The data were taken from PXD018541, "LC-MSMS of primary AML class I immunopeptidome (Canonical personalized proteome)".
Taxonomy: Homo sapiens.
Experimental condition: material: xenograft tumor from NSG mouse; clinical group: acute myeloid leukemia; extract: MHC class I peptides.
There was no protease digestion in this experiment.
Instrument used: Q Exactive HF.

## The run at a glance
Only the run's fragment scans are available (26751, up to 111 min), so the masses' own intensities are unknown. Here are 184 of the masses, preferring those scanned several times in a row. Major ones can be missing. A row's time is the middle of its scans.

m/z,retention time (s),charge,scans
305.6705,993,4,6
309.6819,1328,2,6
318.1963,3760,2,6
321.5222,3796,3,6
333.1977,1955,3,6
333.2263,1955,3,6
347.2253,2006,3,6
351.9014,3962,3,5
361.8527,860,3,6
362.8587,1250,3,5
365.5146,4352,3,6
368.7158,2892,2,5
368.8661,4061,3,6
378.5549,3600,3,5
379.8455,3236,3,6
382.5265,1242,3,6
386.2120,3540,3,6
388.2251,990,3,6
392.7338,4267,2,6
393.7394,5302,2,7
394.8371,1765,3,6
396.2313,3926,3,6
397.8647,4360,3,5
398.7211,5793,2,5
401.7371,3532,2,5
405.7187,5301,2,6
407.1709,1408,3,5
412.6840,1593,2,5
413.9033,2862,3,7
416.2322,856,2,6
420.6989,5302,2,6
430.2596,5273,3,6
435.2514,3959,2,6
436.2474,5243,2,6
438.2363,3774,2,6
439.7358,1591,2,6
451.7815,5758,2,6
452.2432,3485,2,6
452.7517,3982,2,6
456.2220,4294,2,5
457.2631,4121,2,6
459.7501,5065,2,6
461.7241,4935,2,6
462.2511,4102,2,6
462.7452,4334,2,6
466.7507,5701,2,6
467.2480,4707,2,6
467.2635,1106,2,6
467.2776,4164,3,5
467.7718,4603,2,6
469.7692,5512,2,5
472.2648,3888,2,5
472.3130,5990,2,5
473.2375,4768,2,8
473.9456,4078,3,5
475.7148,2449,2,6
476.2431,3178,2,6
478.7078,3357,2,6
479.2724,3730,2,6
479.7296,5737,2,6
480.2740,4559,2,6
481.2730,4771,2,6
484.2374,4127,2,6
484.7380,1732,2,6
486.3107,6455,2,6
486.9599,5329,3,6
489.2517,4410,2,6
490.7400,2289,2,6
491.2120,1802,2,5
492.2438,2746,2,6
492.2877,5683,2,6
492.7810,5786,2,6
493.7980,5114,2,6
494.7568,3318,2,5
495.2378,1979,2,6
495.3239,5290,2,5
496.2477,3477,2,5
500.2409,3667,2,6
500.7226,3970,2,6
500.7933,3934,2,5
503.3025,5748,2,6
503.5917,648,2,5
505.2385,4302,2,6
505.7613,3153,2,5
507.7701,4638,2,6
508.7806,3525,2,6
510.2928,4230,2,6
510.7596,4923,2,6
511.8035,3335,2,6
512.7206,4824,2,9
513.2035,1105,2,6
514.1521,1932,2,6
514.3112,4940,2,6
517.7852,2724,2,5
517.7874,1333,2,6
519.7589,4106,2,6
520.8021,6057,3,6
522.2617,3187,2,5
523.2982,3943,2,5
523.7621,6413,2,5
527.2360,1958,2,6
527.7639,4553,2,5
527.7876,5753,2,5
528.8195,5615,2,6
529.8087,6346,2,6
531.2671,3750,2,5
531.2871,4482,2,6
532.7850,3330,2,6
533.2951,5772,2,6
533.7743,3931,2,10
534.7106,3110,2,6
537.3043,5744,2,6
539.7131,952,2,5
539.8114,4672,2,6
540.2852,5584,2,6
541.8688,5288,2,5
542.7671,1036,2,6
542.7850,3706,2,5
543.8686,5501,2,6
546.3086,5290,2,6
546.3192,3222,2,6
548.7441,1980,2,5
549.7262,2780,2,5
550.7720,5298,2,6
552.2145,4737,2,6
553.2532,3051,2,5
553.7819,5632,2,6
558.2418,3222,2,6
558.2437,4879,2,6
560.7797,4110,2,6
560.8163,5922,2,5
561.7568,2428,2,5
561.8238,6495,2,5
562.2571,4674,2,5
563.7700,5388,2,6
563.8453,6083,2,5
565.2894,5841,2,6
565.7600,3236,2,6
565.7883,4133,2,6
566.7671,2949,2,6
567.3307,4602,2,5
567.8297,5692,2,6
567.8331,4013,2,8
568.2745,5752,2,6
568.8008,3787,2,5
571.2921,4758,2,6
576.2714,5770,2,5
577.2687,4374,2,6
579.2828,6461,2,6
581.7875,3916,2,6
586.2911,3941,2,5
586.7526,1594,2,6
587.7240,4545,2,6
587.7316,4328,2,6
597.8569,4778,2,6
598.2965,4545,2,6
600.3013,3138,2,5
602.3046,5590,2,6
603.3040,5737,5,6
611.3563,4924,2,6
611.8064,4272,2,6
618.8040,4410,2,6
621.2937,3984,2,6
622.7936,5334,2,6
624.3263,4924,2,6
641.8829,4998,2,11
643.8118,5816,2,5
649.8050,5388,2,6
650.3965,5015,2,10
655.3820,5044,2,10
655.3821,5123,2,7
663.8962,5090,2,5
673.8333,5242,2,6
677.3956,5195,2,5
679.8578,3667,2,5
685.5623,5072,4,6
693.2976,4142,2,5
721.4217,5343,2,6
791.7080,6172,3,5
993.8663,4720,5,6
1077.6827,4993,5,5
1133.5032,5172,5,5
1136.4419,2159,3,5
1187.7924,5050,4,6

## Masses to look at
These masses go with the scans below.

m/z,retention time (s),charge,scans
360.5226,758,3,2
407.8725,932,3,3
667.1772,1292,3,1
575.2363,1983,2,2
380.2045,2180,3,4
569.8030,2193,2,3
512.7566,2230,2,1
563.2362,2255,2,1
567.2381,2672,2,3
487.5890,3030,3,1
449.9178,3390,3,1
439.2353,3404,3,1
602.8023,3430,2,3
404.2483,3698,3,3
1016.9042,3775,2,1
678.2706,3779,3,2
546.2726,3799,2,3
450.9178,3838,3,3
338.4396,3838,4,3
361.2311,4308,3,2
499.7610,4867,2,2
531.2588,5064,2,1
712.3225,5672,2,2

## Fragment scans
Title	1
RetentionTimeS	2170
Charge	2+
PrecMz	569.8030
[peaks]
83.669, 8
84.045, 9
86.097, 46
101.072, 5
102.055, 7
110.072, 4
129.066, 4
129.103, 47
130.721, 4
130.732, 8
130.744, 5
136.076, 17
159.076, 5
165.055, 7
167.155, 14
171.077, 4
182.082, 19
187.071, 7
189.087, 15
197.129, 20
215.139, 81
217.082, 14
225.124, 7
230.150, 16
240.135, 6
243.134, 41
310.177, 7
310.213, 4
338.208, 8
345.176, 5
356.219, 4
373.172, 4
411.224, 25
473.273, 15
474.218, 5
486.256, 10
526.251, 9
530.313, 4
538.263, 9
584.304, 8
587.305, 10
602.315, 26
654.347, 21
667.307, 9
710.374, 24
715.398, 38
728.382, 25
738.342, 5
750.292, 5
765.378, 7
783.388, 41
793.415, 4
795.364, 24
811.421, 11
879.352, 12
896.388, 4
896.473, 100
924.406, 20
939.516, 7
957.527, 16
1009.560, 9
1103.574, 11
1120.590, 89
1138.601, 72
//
Peak labels: [(182.082, "y1"), (310.177, "y2"), (411.224, "y3"), (526.251, "y4"), (654.347, "y5"), (783.388, "y6"), (896.473, "y7"), (1009.560, "y8"), (243.134, "b2"), (356.219, "b3"), (728.382, "b6"), (957.527, "b8"), (765.378, "y6-H2O"), (225.124, "b2-H2O"), (338.208, "b3-H2O"), (710.374, "b6-H2O"), (811.421, "b7-H2O"), (939.516, "b8-H2O"), (102.055, "a1"), (215.139, "a2"), (1138.601, "precursor"), (189.087, "int(DT-CO)"), (217.082, "int(DT)"), (230.150, "int(TK)"), (345.176, "int(KDT)"), (373.172, "int(EKD)"), (473.273, "int(KDTK)"), (474.218, "int(EKDT)"), (486.256, "int(IEKD)"), (84.045, "imm E-H2O"), (86.097, "imm L/I"), (136.076, "imm Y")]
Putative peptide: EIIEKDTKY
Conf.: 0.99
Other contenders: none

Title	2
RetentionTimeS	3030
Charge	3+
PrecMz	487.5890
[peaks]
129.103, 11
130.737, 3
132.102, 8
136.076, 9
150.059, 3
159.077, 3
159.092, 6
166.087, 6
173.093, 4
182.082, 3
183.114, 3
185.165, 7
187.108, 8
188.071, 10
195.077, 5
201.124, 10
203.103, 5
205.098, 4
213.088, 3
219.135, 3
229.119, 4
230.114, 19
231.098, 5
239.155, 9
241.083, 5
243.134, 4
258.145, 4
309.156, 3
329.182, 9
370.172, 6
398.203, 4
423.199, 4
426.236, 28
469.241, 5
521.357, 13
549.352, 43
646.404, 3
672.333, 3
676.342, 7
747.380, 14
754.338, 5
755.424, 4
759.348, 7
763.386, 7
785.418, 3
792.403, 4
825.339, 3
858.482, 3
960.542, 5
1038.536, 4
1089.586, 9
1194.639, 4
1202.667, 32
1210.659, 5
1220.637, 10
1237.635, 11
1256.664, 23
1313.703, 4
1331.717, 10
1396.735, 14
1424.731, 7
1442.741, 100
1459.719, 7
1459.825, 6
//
Peak labels: [(205.098, "y1"), (960.542, "y7"), (1089.586, "y8"), (1202.667, "y9"), (1331.717, "y10"), (1256.664, "b10"), (1313.703, "y10-H2O"), (241.083, "b2-H2O"), (754.338, "b6-H2O"), (1038.536, "b8-H2O"), (231.098, "a2"), (159.092, "imm W")]
Putative peptide: EELERDKRVTW
Conf.: 0.99
Other contenders: none

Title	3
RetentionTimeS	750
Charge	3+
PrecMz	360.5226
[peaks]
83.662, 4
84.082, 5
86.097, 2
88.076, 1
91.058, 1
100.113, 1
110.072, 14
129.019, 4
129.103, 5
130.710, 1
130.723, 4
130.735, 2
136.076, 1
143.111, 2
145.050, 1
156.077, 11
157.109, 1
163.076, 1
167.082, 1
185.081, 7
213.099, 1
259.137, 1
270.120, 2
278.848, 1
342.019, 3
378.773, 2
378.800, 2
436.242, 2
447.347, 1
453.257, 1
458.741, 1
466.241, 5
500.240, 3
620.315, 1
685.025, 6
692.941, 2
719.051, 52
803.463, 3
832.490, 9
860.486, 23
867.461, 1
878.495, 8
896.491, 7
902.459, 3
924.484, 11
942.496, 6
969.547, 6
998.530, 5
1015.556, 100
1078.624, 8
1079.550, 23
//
Peak labels: [(156.077, "y1"), (213.099, "y2"), (270.120, "y3"), (466.241, "y5"), (620.315, "y7"), (157.109, "b2++"), (259.137, "b4++"), (867.461, "b8"), (924.484, "b9"), (500.240, "b4-NH3"), (803.463, "b8-CH4SO"), (860.486, "b9-CH4SO"), (896.491, "a9"), (1079.550, "precursor"), (110.072, "imm H")]
Putative peptide: RRM[Oxidation]GPPVGGH
Conf.: 0.90
Other contenders: none

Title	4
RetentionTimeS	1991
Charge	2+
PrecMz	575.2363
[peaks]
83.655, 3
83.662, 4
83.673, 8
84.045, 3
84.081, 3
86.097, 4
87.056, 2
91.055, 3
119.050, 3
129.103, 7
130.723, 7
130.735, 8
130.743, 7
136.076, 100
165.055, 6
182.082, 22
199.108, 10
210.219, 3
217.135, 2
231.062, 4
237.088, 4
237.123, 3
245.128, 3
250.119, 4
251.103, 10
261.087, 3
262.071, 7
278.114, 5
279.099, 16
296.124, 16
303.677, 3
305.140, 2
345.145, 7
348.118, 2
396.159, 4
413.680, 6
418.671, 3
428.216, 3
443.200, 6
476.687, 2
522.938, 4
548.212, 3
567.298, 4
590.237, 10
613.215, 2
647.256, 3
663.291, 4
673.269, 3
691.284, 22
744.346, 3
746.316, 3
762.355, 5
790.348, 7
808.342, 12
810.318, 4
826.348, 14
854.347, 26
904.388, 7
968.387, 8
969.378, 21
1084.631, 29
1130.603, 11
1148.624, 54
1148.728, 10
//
Peak labels: [(182.082, "y1"), (296.124, "y2"), (443.200, "b4"), (590.237, "b5"), (691.284, "b6"), (854.347, "b7"), (968.387, "b8"), (278.114, "y2-H2O"), (279.099, "y2-NH3"), (673.269, "b6-H2O"), (790.348, "b7-CH4SO"), (418.671, "b7-H2O++"), (904.388, "b8-CH4SO"), (663.291, "a6"), (826.348, "a7"), (87.056, "imm N"), (136.076, "imm Y")]
Putative peptide: GRNDM[Oxidation]TYNY
Conf.: 0.99
Other contenders: none

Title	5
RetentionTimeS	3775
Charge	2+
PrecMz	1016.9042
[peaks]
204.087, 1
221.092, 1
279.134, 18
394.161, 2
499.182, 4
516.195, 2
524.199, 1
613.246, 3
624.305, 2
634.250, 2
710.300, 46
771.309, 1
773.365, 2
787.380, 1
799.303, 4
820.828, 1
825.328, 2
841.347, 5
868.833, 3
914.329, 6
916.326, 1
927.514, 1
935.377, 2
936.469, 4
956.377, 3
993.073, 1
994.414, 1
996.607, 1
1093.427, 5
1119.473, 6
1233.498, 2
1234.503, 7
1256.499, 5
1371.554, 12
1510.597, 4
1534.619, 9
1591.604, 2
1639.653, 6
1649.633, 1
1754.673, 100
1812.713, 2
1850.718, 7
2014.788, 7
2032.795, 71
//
Peak labels: [(279.134, "y2"), (394.161, "y3"), (1119.473, "y9"), (1234.503, "y10"), (1371.554, "y11"), (1534.619, "y12"), (1649.633, "y13"), (825.328, "y13++"), (1812.713, "y14"), (935.377, "y15++"), (221.092, "b2"), (499.182, "b4"), (799.303, "b6"), (914.329, "b7"), (1233.498, "b9"), (1510.597, "b12"), (1639.653, "b13"), (1754.673, "b14"), (868.833, "b14-H2O++"), (771.309, "a6"), (2032.795, "precursor")]
Putative peptide: YGYDYHDYRGGYEDPY
Conf.: 0.99
Other contenders: none

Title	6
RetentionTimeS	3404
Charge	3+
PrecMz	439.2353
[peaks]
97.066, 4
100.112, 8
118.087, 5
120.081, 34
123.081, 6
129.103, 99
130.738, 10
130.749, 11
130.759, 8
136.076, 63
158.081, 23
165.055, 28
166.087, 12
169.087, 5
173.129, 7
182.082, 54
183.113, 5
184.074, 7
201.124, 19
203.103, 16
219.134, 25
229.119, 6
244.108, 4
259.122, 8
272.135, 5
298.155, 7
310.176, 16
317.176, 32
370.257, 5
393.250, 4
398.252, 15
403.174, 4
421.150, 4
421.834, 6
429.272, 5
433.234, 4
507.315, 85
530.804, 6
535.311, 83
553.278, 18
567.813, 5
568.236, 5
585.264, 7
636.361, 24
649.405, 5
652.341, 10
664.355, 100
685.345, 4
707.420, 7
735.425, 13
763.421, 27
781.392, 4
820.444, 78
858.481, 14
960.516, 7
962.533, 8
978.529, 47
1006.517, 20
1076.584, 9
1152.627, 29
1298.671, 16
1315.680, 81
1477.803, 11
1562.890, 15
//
Peak labels: [(182.082, "y1"), (310.176, "y2"), (553.278, "y4"), (652.341, "y5"), (781.392, "y6"), (398.252, "b4"), (535.311, "b5"), (664.355, "b6"), (763.421, "b7"), (820.444, "b8"), (1006.517, "b9"), (567.813, "b10++"), (370.257, "a4"), (507.315, "a5"), (636.361, "a6"), (735.425, "a7"), (978.529, "a9"), (433.234, "precursor-H2O+++"), (136.076, "imm Y")]
Putative peptide: GRLAHEVGWKY
Conf.: 0.99
Other contenders: none

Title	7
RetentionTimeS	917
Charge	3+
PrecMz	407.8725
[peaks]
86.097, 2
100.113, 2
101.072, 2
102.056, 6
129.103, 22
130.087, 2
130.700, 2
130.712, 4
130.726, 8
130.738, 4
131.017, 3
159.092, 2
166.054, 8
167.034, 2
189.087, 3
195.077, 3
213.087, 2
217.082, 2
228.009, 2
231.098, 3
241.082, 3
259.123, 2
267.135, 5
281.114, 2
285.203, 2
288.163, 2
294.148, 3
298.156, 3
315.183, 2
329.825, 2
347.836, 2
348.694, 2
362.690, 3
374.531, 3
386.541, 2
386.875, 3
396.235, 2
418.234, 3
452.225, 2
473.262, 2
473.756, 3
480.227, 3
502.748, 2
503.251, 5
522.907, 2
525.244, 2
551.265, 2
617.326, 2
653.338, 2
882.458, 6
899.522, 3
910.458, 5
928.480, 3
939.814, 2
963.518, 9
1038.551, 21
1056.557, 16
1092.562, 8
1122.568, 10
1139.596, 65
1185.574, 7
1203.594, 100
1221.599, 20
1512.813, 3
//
Peak labels: [(166.054, "y1"), (294.148, "y2"), (480.227, "y3"), (551.265, "y4"), (418.234, "y6++"), (963.518, "y7"), (1092.562, "y8"), (1056.557, "b8"), (899.522, "y7-CH4SO"), (241.082, "b2-H2O"), (525.244, "b4-H2O"), (653.338, "b5-H2O"), (362.690, "b6-H2O++"), (910.458, "b7-H2O"), (1038.551, "b8-H2O"), (102.056, "a1"), (231.098, "a2"), (386.541, "precursor-CH4SO+++"), (1221.599, "precursor"), (101.072, "imm Q"), (159.092, "imm W"), (386.875, "precursor-CH4SO+++ 13C")]
Putative peptide: EEQRKAWKM[Oxidation]
Conf.: 0.99
Other contenders: none

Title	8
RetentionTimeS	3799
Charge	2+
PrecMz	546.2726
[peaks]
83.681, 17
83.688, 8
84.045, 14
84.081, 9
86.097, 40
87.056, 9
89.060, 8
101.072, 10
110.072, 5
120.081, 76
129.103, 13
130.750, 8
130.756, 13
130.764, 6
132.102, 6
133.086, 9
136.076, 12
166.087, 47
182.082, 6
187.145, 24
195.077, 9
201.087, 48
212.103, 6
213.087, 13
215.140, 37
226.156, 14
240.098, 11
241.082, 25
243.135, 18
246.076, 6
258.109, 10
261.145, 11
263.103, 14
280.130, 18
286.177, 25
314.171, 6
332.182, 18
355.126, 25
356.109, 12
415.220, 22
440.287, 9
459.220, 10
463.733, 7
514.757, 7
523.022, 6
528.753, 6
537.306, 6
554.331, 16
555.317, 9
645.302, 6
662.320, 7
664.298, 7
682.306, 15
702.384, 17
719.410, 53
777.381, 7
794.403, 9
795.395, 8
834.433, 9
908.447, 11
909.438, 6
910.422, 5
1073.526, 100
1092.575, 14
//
Peak labels: [(166.087, "y1"), (280.130, "y2"), (719.410, "y6"), (834.433, "y7"), (258.109, "b2"), (463.733, "b8++"), (263.103, "y2-NH3"), (702.384, "y6-NH3"), (240.098, "b2-H2O"), (241.082, "b2-NH3"), (355.126, "b3-H2O"), (356.109, "b3-NH3"), (682.306, "b6-NH3"), (794.403, "b7-H2O"), (795.395, "b7-NH3"), (908.447, "b8-H2O"), (909.438, "b8-NH3"), (101.072, "a1"), (187.145, "int(TL-CO)"), (213.087, "int(DP)"), (215.140, "int(TL)"), (226.156, "int(PK)"), (440.287, "int(PKTL)"), (554.331, "int(PKTLN)"), (84.045, "imm E-H2O"), (84.081, "imm K-NH3"), (86.097, "imm L/I"), (87.056, "imm N"), (120.081, "imm F")]
Putative peptide: QEDPKTLNF
Conf.: 0.99
Other contenders: none

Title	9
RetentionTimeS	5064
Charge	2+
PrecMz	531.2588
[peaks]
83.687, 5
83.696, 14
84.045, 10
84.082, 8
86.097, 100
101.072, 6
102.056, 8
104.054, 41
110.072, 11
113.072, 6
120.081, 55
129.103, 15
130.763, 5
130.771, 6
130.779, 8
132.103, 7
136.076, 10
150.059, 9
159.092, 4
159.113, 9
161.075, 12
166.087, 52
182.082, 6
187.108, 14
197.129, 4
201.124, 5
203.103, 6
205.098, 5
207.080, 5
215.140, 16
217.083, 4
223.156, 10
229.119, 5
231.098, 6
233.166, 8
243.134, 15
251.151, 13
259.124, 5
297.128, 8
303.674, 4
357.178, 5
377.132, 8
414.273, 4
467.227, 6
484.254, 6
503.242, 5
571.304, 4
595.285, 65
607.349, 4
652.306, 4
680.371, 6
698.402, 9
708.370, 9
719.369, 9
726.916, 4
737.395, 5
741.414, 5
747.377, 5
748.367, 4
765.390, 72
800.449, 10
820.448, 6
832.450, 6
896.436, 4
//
Peak labels: [(166.087, "y1"), (297.128, "y2"), (251.151, "b2"), (467.227, "b4"), (595.285, "b5"), (708.370, "b6"), (765.390, "b7"), (896.436, "b8"), (747.377, "b7-H2O"), (748.367, "b7-NH3"), (223.156, "a2"), (680.371, "a6"), (737.395, "a7"), (197.129, "int(IT-H2O)"), (215.140, "int(IT)"), (217.083, "int(TD)"), (357.178, "int(DQI)"), (84.045, "imm Q-NH3"), (86.097, "imm L/I"), (101.072, "imm Q"), (104.054, "imm M"), (110.072, "imm H"), (120.081, "imm F")]
Putative peptide: HITDQIGMF
Conf.: 0.85
Other contenders: DFGKFLGMF 0.15
Another sequence also explains some of the peaks.

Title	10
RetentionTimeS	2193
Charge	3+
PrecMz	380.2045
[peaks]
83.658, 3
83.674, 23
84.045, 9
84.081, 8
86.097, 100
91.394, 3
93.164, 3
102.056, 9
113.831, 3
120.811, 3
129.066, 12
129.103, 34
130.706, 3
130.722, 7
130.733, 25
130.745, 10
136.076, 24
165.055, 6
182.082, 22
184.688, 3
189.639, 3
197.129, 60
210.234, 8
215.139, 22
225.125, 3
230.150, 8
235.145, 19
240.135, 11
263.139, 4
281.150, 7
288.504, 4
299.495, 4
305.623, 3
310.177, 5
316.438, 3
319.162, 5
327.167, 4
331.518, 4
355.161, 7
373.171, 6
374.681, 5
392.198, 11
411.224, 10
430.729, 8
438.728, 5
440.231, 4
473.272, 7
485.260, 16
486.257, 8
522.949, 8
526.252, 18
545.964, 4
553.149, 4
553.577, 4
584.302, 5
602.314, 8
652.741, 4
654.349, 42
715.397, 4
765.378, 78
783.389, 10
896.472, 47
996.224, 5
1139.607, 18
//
Same neutral mass as scan 1, at another charge and at about the same time. Recurring here: scan 1's y1, y2, y3, y4, y5, y6 and y7.
Peak labels: [(182.082, "y1"), (310.177, "y2"), (411.224, "y3"), (526.252, "y4"), (654.349, "y5"), (783.389, "y6"), (392.198, "y6++"), (896.472, "y7"), (299.495, "y7+++"), (485.260, "b4"), (319.162, "y5-NH3++"), (765.378, "y6-H2O"), (440.231, "y7-NH3++"), (225.125, "b2-H2O"), (102.056, "a1"), (215.139, "a2"), (230.150, "int(TK)"), (355.161, "int(EKD-H2O)"), (373.171, "int(EKD)"), (473.272, "int(KDTK)"), (486.257, "int(IEKD)"), (84.045, "imm E-H2O"), (84.081, "imm K-NH3"), (86.097, "imm L/I"), (136.076, "imm Y")]
Putative peptide: EIIEKDTKY
Conf.: 0.99
Other contenders: none

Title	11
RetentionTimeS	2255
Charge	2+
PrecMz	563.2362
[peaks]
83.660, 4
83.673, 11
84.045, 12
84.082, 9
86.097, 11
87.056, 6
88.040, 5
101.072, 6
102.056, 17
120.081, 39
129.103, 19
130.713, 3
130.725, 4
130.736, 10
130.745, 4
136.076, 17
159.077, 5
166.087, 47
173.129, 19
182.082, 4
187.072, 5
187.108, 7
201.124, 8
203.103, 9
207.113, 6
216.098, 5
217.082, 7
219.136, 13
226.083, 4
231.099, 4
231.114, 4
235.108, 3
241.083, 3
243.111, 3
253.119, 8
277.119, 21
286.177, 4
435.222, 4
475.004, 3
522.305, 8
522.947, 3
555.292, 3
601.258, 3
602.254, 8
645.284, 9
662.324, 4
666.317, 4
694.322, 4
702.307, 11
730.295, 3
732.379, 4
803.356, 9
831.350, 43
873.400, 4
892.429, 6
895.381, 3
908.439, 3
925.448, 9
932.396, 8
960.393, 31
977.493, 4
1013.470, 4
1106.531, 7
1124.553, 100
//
Peak labels: [(166.087, "y1"), (895.381, "y7"), (231.099, "b2"), (645.284, "b5"), (702.307, "b6"), (831.350, "b7"), (960.393, "b8"), (277.119, "y2-H2O"), (203.103, "a2"), (803.356, "a7"), (932.396, "a8"), (84.045, "imm E-H2O"), (102.056, "imm E"), (120.081, "imm F")]
Putative peptide: TEREEGEEF
Conf.: 0.98
Other contenders: none

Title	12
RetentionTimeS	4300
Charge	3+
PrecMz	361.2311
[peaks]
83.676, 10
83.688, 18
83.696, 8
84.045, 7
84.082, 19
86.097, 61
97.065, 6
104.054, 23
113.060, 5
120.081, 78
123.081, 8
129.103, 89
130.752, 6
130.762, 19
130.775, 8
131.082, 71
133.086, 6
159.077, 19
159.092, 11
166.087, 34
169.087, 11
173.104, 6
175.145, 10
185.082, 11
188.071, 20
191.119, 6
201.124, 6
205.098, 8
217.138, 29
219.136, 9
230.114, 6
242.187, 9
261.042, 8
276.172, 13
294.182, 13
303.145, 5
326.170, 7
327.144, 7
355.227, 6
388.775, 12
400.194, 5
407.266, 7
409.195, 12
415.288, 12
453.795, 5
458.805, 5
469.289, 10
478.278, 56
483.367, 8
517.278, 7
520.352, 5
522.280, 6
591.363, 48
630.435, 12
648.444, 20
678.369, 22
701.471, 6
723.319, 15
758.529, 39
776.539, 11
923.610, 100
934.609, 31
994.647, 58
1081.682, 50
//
Peak labels: [(166.087, "y1"), (294.182, "y2"), (407.266, "y3"), (520.352, "y4"), (648.444, "y5"), (776.539, "y6"), (388.775, "y6++"), (923.610, "y7"), (994.647, "y8"), (159.077, "b2"), (458.805, "b8++"), (276.172, "y2-H2O"), (453.795, "y7-NH3++"), (131.082, "a2"), (355.227, "precursor-H2O+++"), (1081.682, "precursor"), (242.187, "int(KL)"), (483.367, "int(KKLI)"), (84.082, "imm K-NH3"), (86.097, "imm L/I"), (120.081, "imm F")]
Putative peptide: SAFKKLIKF
Conf.: 0.99
Other contenders: none

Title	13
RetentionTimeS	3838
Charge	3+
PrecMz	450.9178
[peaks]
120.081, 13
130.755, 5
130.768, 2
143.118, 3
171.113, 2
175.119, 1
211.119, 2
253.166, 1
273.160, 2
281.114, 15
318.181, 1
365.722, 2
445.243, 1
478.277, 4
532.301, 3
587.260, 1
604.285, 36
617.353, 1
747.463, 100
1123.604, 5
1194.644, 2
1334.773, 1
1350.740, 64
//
Peak labels: [(175.119, "y1"), (478.277, "y4"), (747.463, "y6"), (1123.604, "y9"), (604.285, "b5"), (617.353, "y5-NH3"), (365.722, "y6-NH3++"), (211.119, "b2-NH3"), (587.260, "b5-NH3"), (445.243, "precursor-NH3+++"), (1350.740, "precursor"), (120.081, "imm F")]
Putative peptide: ARFNDLRFVGR
Conf.: 0.90
Other contenders: none

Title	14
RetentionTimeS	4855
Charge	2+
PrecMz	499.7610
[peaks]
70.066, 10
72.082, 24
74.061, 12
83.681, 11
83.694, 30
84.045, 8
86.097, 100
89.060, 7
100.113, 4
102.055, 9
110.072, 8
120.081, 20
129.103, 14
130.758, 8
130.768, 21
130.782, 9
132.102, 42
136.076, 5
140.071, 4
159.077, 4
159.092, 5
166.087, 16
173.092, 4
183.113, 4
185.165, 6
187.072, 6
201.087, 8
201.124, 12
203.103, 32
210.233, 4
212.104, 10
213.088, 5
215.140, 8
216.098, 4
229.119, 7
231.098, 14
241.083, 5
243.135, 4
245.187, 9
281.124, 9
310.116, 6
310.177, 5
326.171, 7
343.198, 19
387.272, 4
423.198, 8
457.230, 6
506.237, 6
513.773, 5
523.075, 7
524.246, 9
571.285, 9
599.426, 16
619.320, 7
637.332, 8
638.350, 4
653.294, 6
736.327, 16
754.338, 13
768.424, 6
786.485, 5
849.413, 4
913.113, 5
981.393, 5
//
Peak labels: [(132.102, "y1"), (245.187, "y2"), (768.424, "y7"), (231.098, "b2"), (653.294, "b6"), (754.338, "b7"), (213.088, "b2-H2O"), (736.327, "b7-H2O"), (849.413, "b8-H2O"), (74.061, "a1"), (203.103, "a2"), (310.116, "int(GDH)"), (423.198, "int(GDHL)"), (84.045, "imm E-H2O"), (86.097, "imm L/I"), (102.055, "imm E"), (110.072, "imm H")]
Putative peptide: TEGDHLTLL
Conf.: 0.99
Other contenders: none

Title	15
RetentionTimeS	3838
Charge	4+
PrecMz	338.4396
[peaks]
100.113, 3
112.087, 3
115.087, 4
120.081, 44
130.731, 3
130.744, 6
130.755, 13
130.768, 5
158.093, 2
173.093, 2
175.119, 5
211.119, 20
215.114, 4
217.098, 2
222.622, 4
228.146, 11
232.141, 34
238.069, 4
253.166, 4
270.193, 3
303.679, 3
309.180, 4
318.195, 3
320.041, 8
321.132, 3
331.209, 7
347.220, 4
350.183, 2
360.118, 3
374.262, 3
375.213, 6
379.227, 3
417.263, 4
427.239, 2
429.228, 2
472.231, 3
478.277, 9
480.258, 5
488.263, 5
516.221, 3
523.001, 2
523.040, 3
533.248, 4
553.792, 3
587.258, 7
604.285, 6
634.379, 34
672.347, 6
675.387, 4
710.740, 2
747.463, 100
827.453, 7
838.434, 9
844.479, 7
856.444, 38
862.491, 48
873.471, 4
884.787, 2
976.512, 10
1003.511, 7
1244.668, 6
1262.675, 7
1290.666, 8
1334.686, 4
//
Same neutral mass as scan 13, at another charge and at about the same time. Shared peaks include scan 13's b5, y1, y4 and y6.
Peak labels: [(175.119, "y1"), (232.141, "y2"), (331.209, "y3"), (478.277, "y4"), (634.379, "y5"), (747.463, "y6"), (862.491, "y7"), (427.239, "y10+++"), (228.146, "b2"), (375.213, "b3"), (604.285, "b5"), (873.471, "b7"), (158.093, "y1-NH3"), (215.114, "y2-NH3"), (309.180, "y5-NH3++"), (844.479, "y7-H2O"), (480.258, "y8-NH3++"), (553.792, "y9-NH3++"), (1262.675, "y10-NH3"), (211.119, "b2-NH3"), (472.231, "b4-NH3"), (587.258, "b5-NH3"), (350.183, "b6-H2O++"), (856.444, "b7-NH3"), (1003.511, "b8-NH3"), (347.220, "a3"), (270.193, "int(LR)"), (417.263, "int(LRF)"), (533.248, "int(RFND)"), (112.087, "imm R-NH3"), (120.081, "imm F")]
Putative peptide: ARFNDLRFVGR
Conf.: 0.99
Other contenders: none

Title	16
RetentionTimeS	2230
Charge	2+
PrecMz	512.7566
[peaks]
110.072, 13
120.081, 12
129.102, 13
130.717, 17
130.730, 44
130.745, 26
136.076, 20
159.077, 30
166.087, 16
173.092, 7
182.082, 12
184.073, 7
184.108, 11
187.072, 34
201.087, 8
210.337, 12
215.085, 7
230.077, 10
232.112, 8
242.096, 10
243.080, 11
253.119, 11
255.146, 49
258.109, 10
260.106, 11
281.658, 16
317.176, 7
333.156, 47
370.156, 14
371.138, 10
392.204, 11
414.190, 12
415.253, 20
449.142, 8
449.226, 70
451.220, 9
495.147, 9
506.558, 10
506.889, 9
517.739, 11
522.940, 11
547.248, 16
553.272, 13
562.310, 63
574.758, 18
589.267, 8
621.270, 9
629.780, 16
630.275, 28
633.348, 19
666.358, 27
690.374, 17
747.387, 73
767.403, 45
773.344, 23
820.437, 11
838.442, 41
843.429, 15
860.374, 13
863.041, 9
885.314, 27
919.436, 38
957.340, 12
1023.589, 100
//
Peak labels: [(182.082, "y1"), (553.272, "y4"), (666.358, "y5"), (767.403, "y6"), (838.442, "y7"), (187.072, "b2"), (258.109, "b3"), (843.429, "b8"), (820.437, "y7-H2O"), (159.077, "a2"), (136.076, "imm Y")]
Putative peptide: DAATIRSQY
Conf.: 0.99
Other contenders: none

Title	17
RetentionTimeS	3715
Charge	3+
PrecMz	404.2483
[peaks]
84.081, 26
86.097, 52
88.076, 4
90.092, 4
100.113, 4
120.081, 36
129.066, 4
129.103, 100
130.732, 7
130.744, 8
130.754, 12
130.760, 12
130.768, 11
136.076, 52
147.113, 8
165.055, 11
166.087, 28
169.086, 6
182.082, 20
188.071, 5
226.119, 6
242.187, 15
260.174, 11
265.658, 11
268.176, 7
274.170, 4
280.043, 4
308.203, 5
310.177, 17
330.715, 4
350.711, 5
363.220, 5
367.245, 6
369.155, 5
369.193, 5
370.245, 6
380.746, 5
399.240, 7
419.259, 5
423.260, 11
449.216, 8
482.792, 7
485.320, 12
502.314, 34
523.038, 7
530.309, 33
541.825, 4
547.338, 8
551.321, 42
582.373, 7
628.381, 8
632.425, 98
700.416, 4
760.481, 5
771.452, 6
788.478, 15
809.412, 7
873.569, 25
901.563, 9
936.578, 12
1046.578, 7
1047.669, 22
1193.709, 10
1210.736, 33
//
Peak labels: [(182.082, "y1"), (310.177, "y2"), (423.260, "y3"), (551.321, "y5"), (541.825, "y9++"), (547.338, "b4"), (274.170, "b4++"), (330.715, "b5++"), (788.478, "b7"), (901.563, "b8"), (268.176, "b2-NH3"), (367.245, "b3-NH3"), (530.309, "b4-NH3"), (265.658, "b4-NH3++"), (700.416, "b6-NH3"), (350.711, "b6-NH3++"), (771.452, "b7-NH3"), (760.481, "a7"), (873.569, "a8"), (1210.736, "precursor"), (370.245, "int(GALK)"), (84.081, "imm K-NH3"), (86.097, "imm L/I"), (136.076, "imm Y")]
Putative peptide: KRVYLGALKY
Conf.: 0.99
Other contenders: none

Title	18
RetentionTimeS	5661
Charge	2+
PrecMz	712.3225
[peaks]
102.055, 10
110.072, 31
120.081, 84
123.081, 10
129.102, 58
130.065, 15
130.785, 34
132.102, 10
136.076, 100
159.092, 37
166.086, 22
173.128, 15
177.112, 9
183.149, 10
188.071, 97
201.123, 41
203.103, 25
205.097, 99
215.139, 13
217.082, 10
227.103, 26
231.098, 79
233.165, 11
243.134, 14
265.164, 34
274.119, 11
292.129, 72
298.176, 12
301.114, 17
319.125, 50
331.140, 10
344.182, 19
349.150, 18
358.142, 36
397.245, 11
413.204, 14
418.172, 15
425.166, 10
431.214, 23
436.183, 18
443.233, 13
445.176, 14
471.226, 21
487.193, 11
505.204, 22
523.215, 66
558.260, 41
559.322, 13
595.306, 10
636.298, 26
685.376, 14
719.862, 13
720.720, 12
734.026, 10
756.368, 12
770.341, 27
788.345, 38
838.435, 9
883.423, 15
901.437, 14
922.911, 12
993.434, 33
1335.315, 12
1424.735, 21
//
Peak labels: [(205.097, "y1"), (292.129, "y2"), (349.150, "y3"), (436.183, "y4"), (523.215, "y5"), (636.298, "y6"), (993.434, "y9"), (231.098, "b2"), (344.182, "b3"), (431.214, "b4"), (788.345, "b7"), (901.437, "b8"), (274.119, "y2-H2O"), (331.140, "y3-H2O"), (418.172, "y4-H2O"), (505.204, "y5-H2O"), (413.204, "b4-H2O"), (770.341, "b7-H2O"), (883.423, "b8-H2O"), (203.103, "a2"), (298.176, "int(LSP)"), (319.125, "int(SSGS)"), (358.142, "int(PEM)"), (445.176, "int(SPEM)"), (471.226, "int(PEMI)"), (558.260, "int(PEMIS)"), (102.055, "imm E"), (159.092, "imm W")]
Putative peptide: TELSPEMISSGSW
Conf.: 0.99
Other contenders: none

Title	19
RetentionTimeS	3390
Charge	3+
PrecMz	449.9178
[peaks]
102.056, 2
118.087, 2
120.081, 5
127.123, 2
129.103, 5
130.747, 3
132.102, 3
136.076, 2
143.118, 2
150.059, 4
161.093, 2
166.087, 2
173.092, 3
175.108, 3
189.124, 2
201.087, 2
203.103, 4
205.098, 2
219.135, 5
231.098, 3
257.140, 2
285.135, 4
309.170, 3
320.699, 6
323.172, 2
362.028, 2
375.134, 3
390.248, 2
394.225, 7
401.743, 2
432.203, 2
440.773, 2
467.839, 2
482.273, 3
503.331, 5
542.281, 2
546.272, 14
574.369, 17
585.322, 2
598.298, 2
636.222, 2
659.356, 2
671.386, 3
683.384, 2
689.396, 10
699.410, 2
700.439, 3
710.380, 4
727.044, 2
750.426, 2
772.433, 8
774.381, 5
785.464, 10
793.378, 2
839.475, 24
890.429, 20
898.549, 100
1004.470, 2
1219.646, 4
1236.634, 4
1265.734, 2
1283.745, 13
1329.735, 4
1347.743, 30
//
Peak labels: [(390.248, "y3"), (503.331, "y4"), (574.369, "y5"), (689.396, "y6"), (401.743, "y7++"), (546.272, "b4"), (659.356, "b5"), (774.381, "b6"), (129.103, "y1-H2O"), (671.386, "y6-H2O"), (482.273, "b4-CH4SO"), (710.380, "b6-CH4SO"), (1347.743, "precursor"), (102.056, "imm E")]
Putative peptide: M[Oxidation]RLELDALRSK
Conf.: 0.99
Other contenders: none

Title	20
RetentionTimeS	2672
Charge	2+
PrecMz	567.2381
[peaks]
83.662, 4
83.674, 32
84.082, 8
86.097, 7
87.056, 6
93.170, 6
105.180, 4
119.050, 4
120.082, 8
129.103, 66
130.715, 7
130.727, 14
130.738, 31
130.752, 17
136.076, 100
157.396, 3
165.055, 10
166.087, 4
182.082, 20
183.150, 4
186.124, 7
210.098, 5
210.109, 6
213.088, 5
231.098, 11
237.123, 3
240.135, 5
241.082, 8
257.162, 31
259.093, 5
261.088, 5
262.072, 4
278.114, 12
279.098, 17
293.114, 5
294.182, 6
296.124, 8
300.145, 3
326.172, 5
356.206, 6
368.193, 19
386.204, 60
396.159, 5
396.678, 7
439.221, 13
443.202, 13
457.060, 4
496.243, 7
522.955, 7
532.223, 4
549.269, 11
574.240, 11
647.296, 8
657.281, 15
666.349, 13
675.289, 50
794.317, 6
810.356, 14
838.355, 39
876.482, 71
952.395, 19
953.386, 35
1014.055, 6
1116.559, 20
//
Compared with scan 4, the neutral mass is about 16.00 Da lighter. Recurring here: scan 4's b4, y1 and y2. Moved by the same mass: scan 4's b5 to 574.240, b6 to 675.289, b7 to 838.355, b8 to 952.395.
Peak labels: [(182.082, "y1"), (296.124, "y2"), (443.202, "b4"), (574.240, "b5"), (675.289, "b6"), (838.355, "b7"), (952.395, "b8"), (278.114, "y2-H2O"), (279.098, "y2-NH3"), (657.281, "b6-H2O"), (647.296, "a6"), (810.356, "a7"), (396.159, "int(MTY)"), (87.056, "imm N"), (136.076, "imm Y")]
Putative peptide: GRNDMTYNY
Conf.: 0.99
Other contenders: none

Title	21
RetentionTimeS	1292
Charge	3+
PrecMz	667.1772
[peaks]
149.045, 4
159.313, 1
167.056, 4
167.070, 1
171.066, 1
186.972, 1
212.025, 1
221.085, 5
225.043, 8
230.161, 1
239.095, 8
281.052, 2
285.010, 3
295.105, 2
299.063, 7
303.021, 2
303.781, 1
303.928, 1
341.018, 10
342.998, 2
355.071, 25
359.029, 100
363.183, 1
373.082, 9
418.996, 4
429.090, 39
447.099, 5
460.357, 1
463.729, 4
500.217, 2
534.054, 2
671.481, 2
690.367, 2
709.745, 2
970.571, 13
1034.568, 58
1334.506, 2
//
Peak labels: nothing assigned
Putative peptide: not identified

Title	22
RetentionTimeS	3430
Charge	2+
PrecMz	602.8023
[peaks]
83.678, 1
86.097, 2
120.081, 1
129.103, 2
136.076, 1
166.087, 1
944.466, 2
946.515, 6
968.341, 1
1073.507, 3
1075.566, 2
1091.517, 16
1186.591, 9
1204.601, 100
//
Peak labels: [(946.515, "y7"), (1075.566, "y8"), (944.466, "b7"), (1073.507, "b8"), (1204.601, "precursor"), (86.097, "imm L/I")]
Putative peptide: EELRRMEEL
Conf.: 0.90
Other contenders: none

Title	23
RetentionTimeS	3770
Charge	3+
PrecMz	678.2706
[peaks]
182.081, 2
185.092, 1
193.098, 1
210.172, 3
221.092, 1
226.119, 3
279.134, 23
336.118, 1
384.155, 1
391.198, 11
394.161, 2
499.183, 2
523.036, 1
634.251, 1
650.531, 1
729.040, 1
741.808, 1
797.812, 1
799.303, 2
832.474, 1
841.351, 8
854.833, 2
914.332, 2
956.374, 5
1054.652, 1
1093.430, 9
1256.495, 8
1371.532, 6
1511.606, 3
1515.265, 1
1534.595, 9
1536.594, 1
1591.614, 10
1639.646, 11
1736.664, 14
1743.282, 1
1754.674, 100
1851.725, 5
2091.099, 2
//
Same neutral mass as scan 5, in a different charge state and at about the same time. The peaks in common include that scan's b2, b4, b6, b7, b13, b14, y2 and y3.
Peak labels: [(182.081, "y1"), (279.134, "y2"), (394.161, "y3"), (221.092, "b2"), (384.155, "b3"), (499.183, "b4"), (799.303, "b6"), (914.332, "b7"), (1639.646, "b13"), (1754.674, "b14"), (1851.725, "b15"), (1736.664, "b14-H2O"), (193.098, "a2"), (336.118, "int(GYD)")]
Putative peptide: YGYDYHDYRGGYEDPY
Conf.: 0.99
Other contenders: none

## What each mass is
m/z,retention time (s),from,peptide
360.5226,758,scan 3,RRM[Oxidation]GPPVGGH
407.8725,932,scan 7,EEQRKAWKM[Oxidation]
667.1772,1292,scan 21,unlabelled
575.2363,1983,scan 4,GRNDM[Oxidation]TYNY
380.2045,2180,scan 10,EIIEKDTKY
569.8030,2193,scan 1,EIIEKDTKY
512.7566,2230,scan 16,DAATIRSQY
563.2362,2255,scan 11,TEREEGEEF
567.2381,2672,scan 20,GRNDMTYNY
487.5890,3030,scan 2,EELERDKRVTW
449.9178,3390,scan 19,M[Oxidation]RLELDALRSK
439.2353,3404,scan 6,GRLAHEVGWKY
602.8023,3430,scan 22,EELRRMEEL
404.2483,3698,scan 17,KRVYLGALKY
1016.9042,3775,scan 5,YGYDYHDYRGGYEDPY
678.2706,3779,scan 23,YGYDYHDYRGGYEDPY
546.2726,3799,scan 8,QEDPKTLNF
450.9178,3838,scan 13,ARFNDLRFVGR
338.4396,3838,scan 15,ARFNDLRFVGR
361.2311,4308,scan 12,SAFKKLIKF
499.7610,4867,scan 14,TEGDHLTLL
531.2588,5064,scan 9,HITDQIGMF
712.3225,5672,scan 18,TELSPEMISSGSW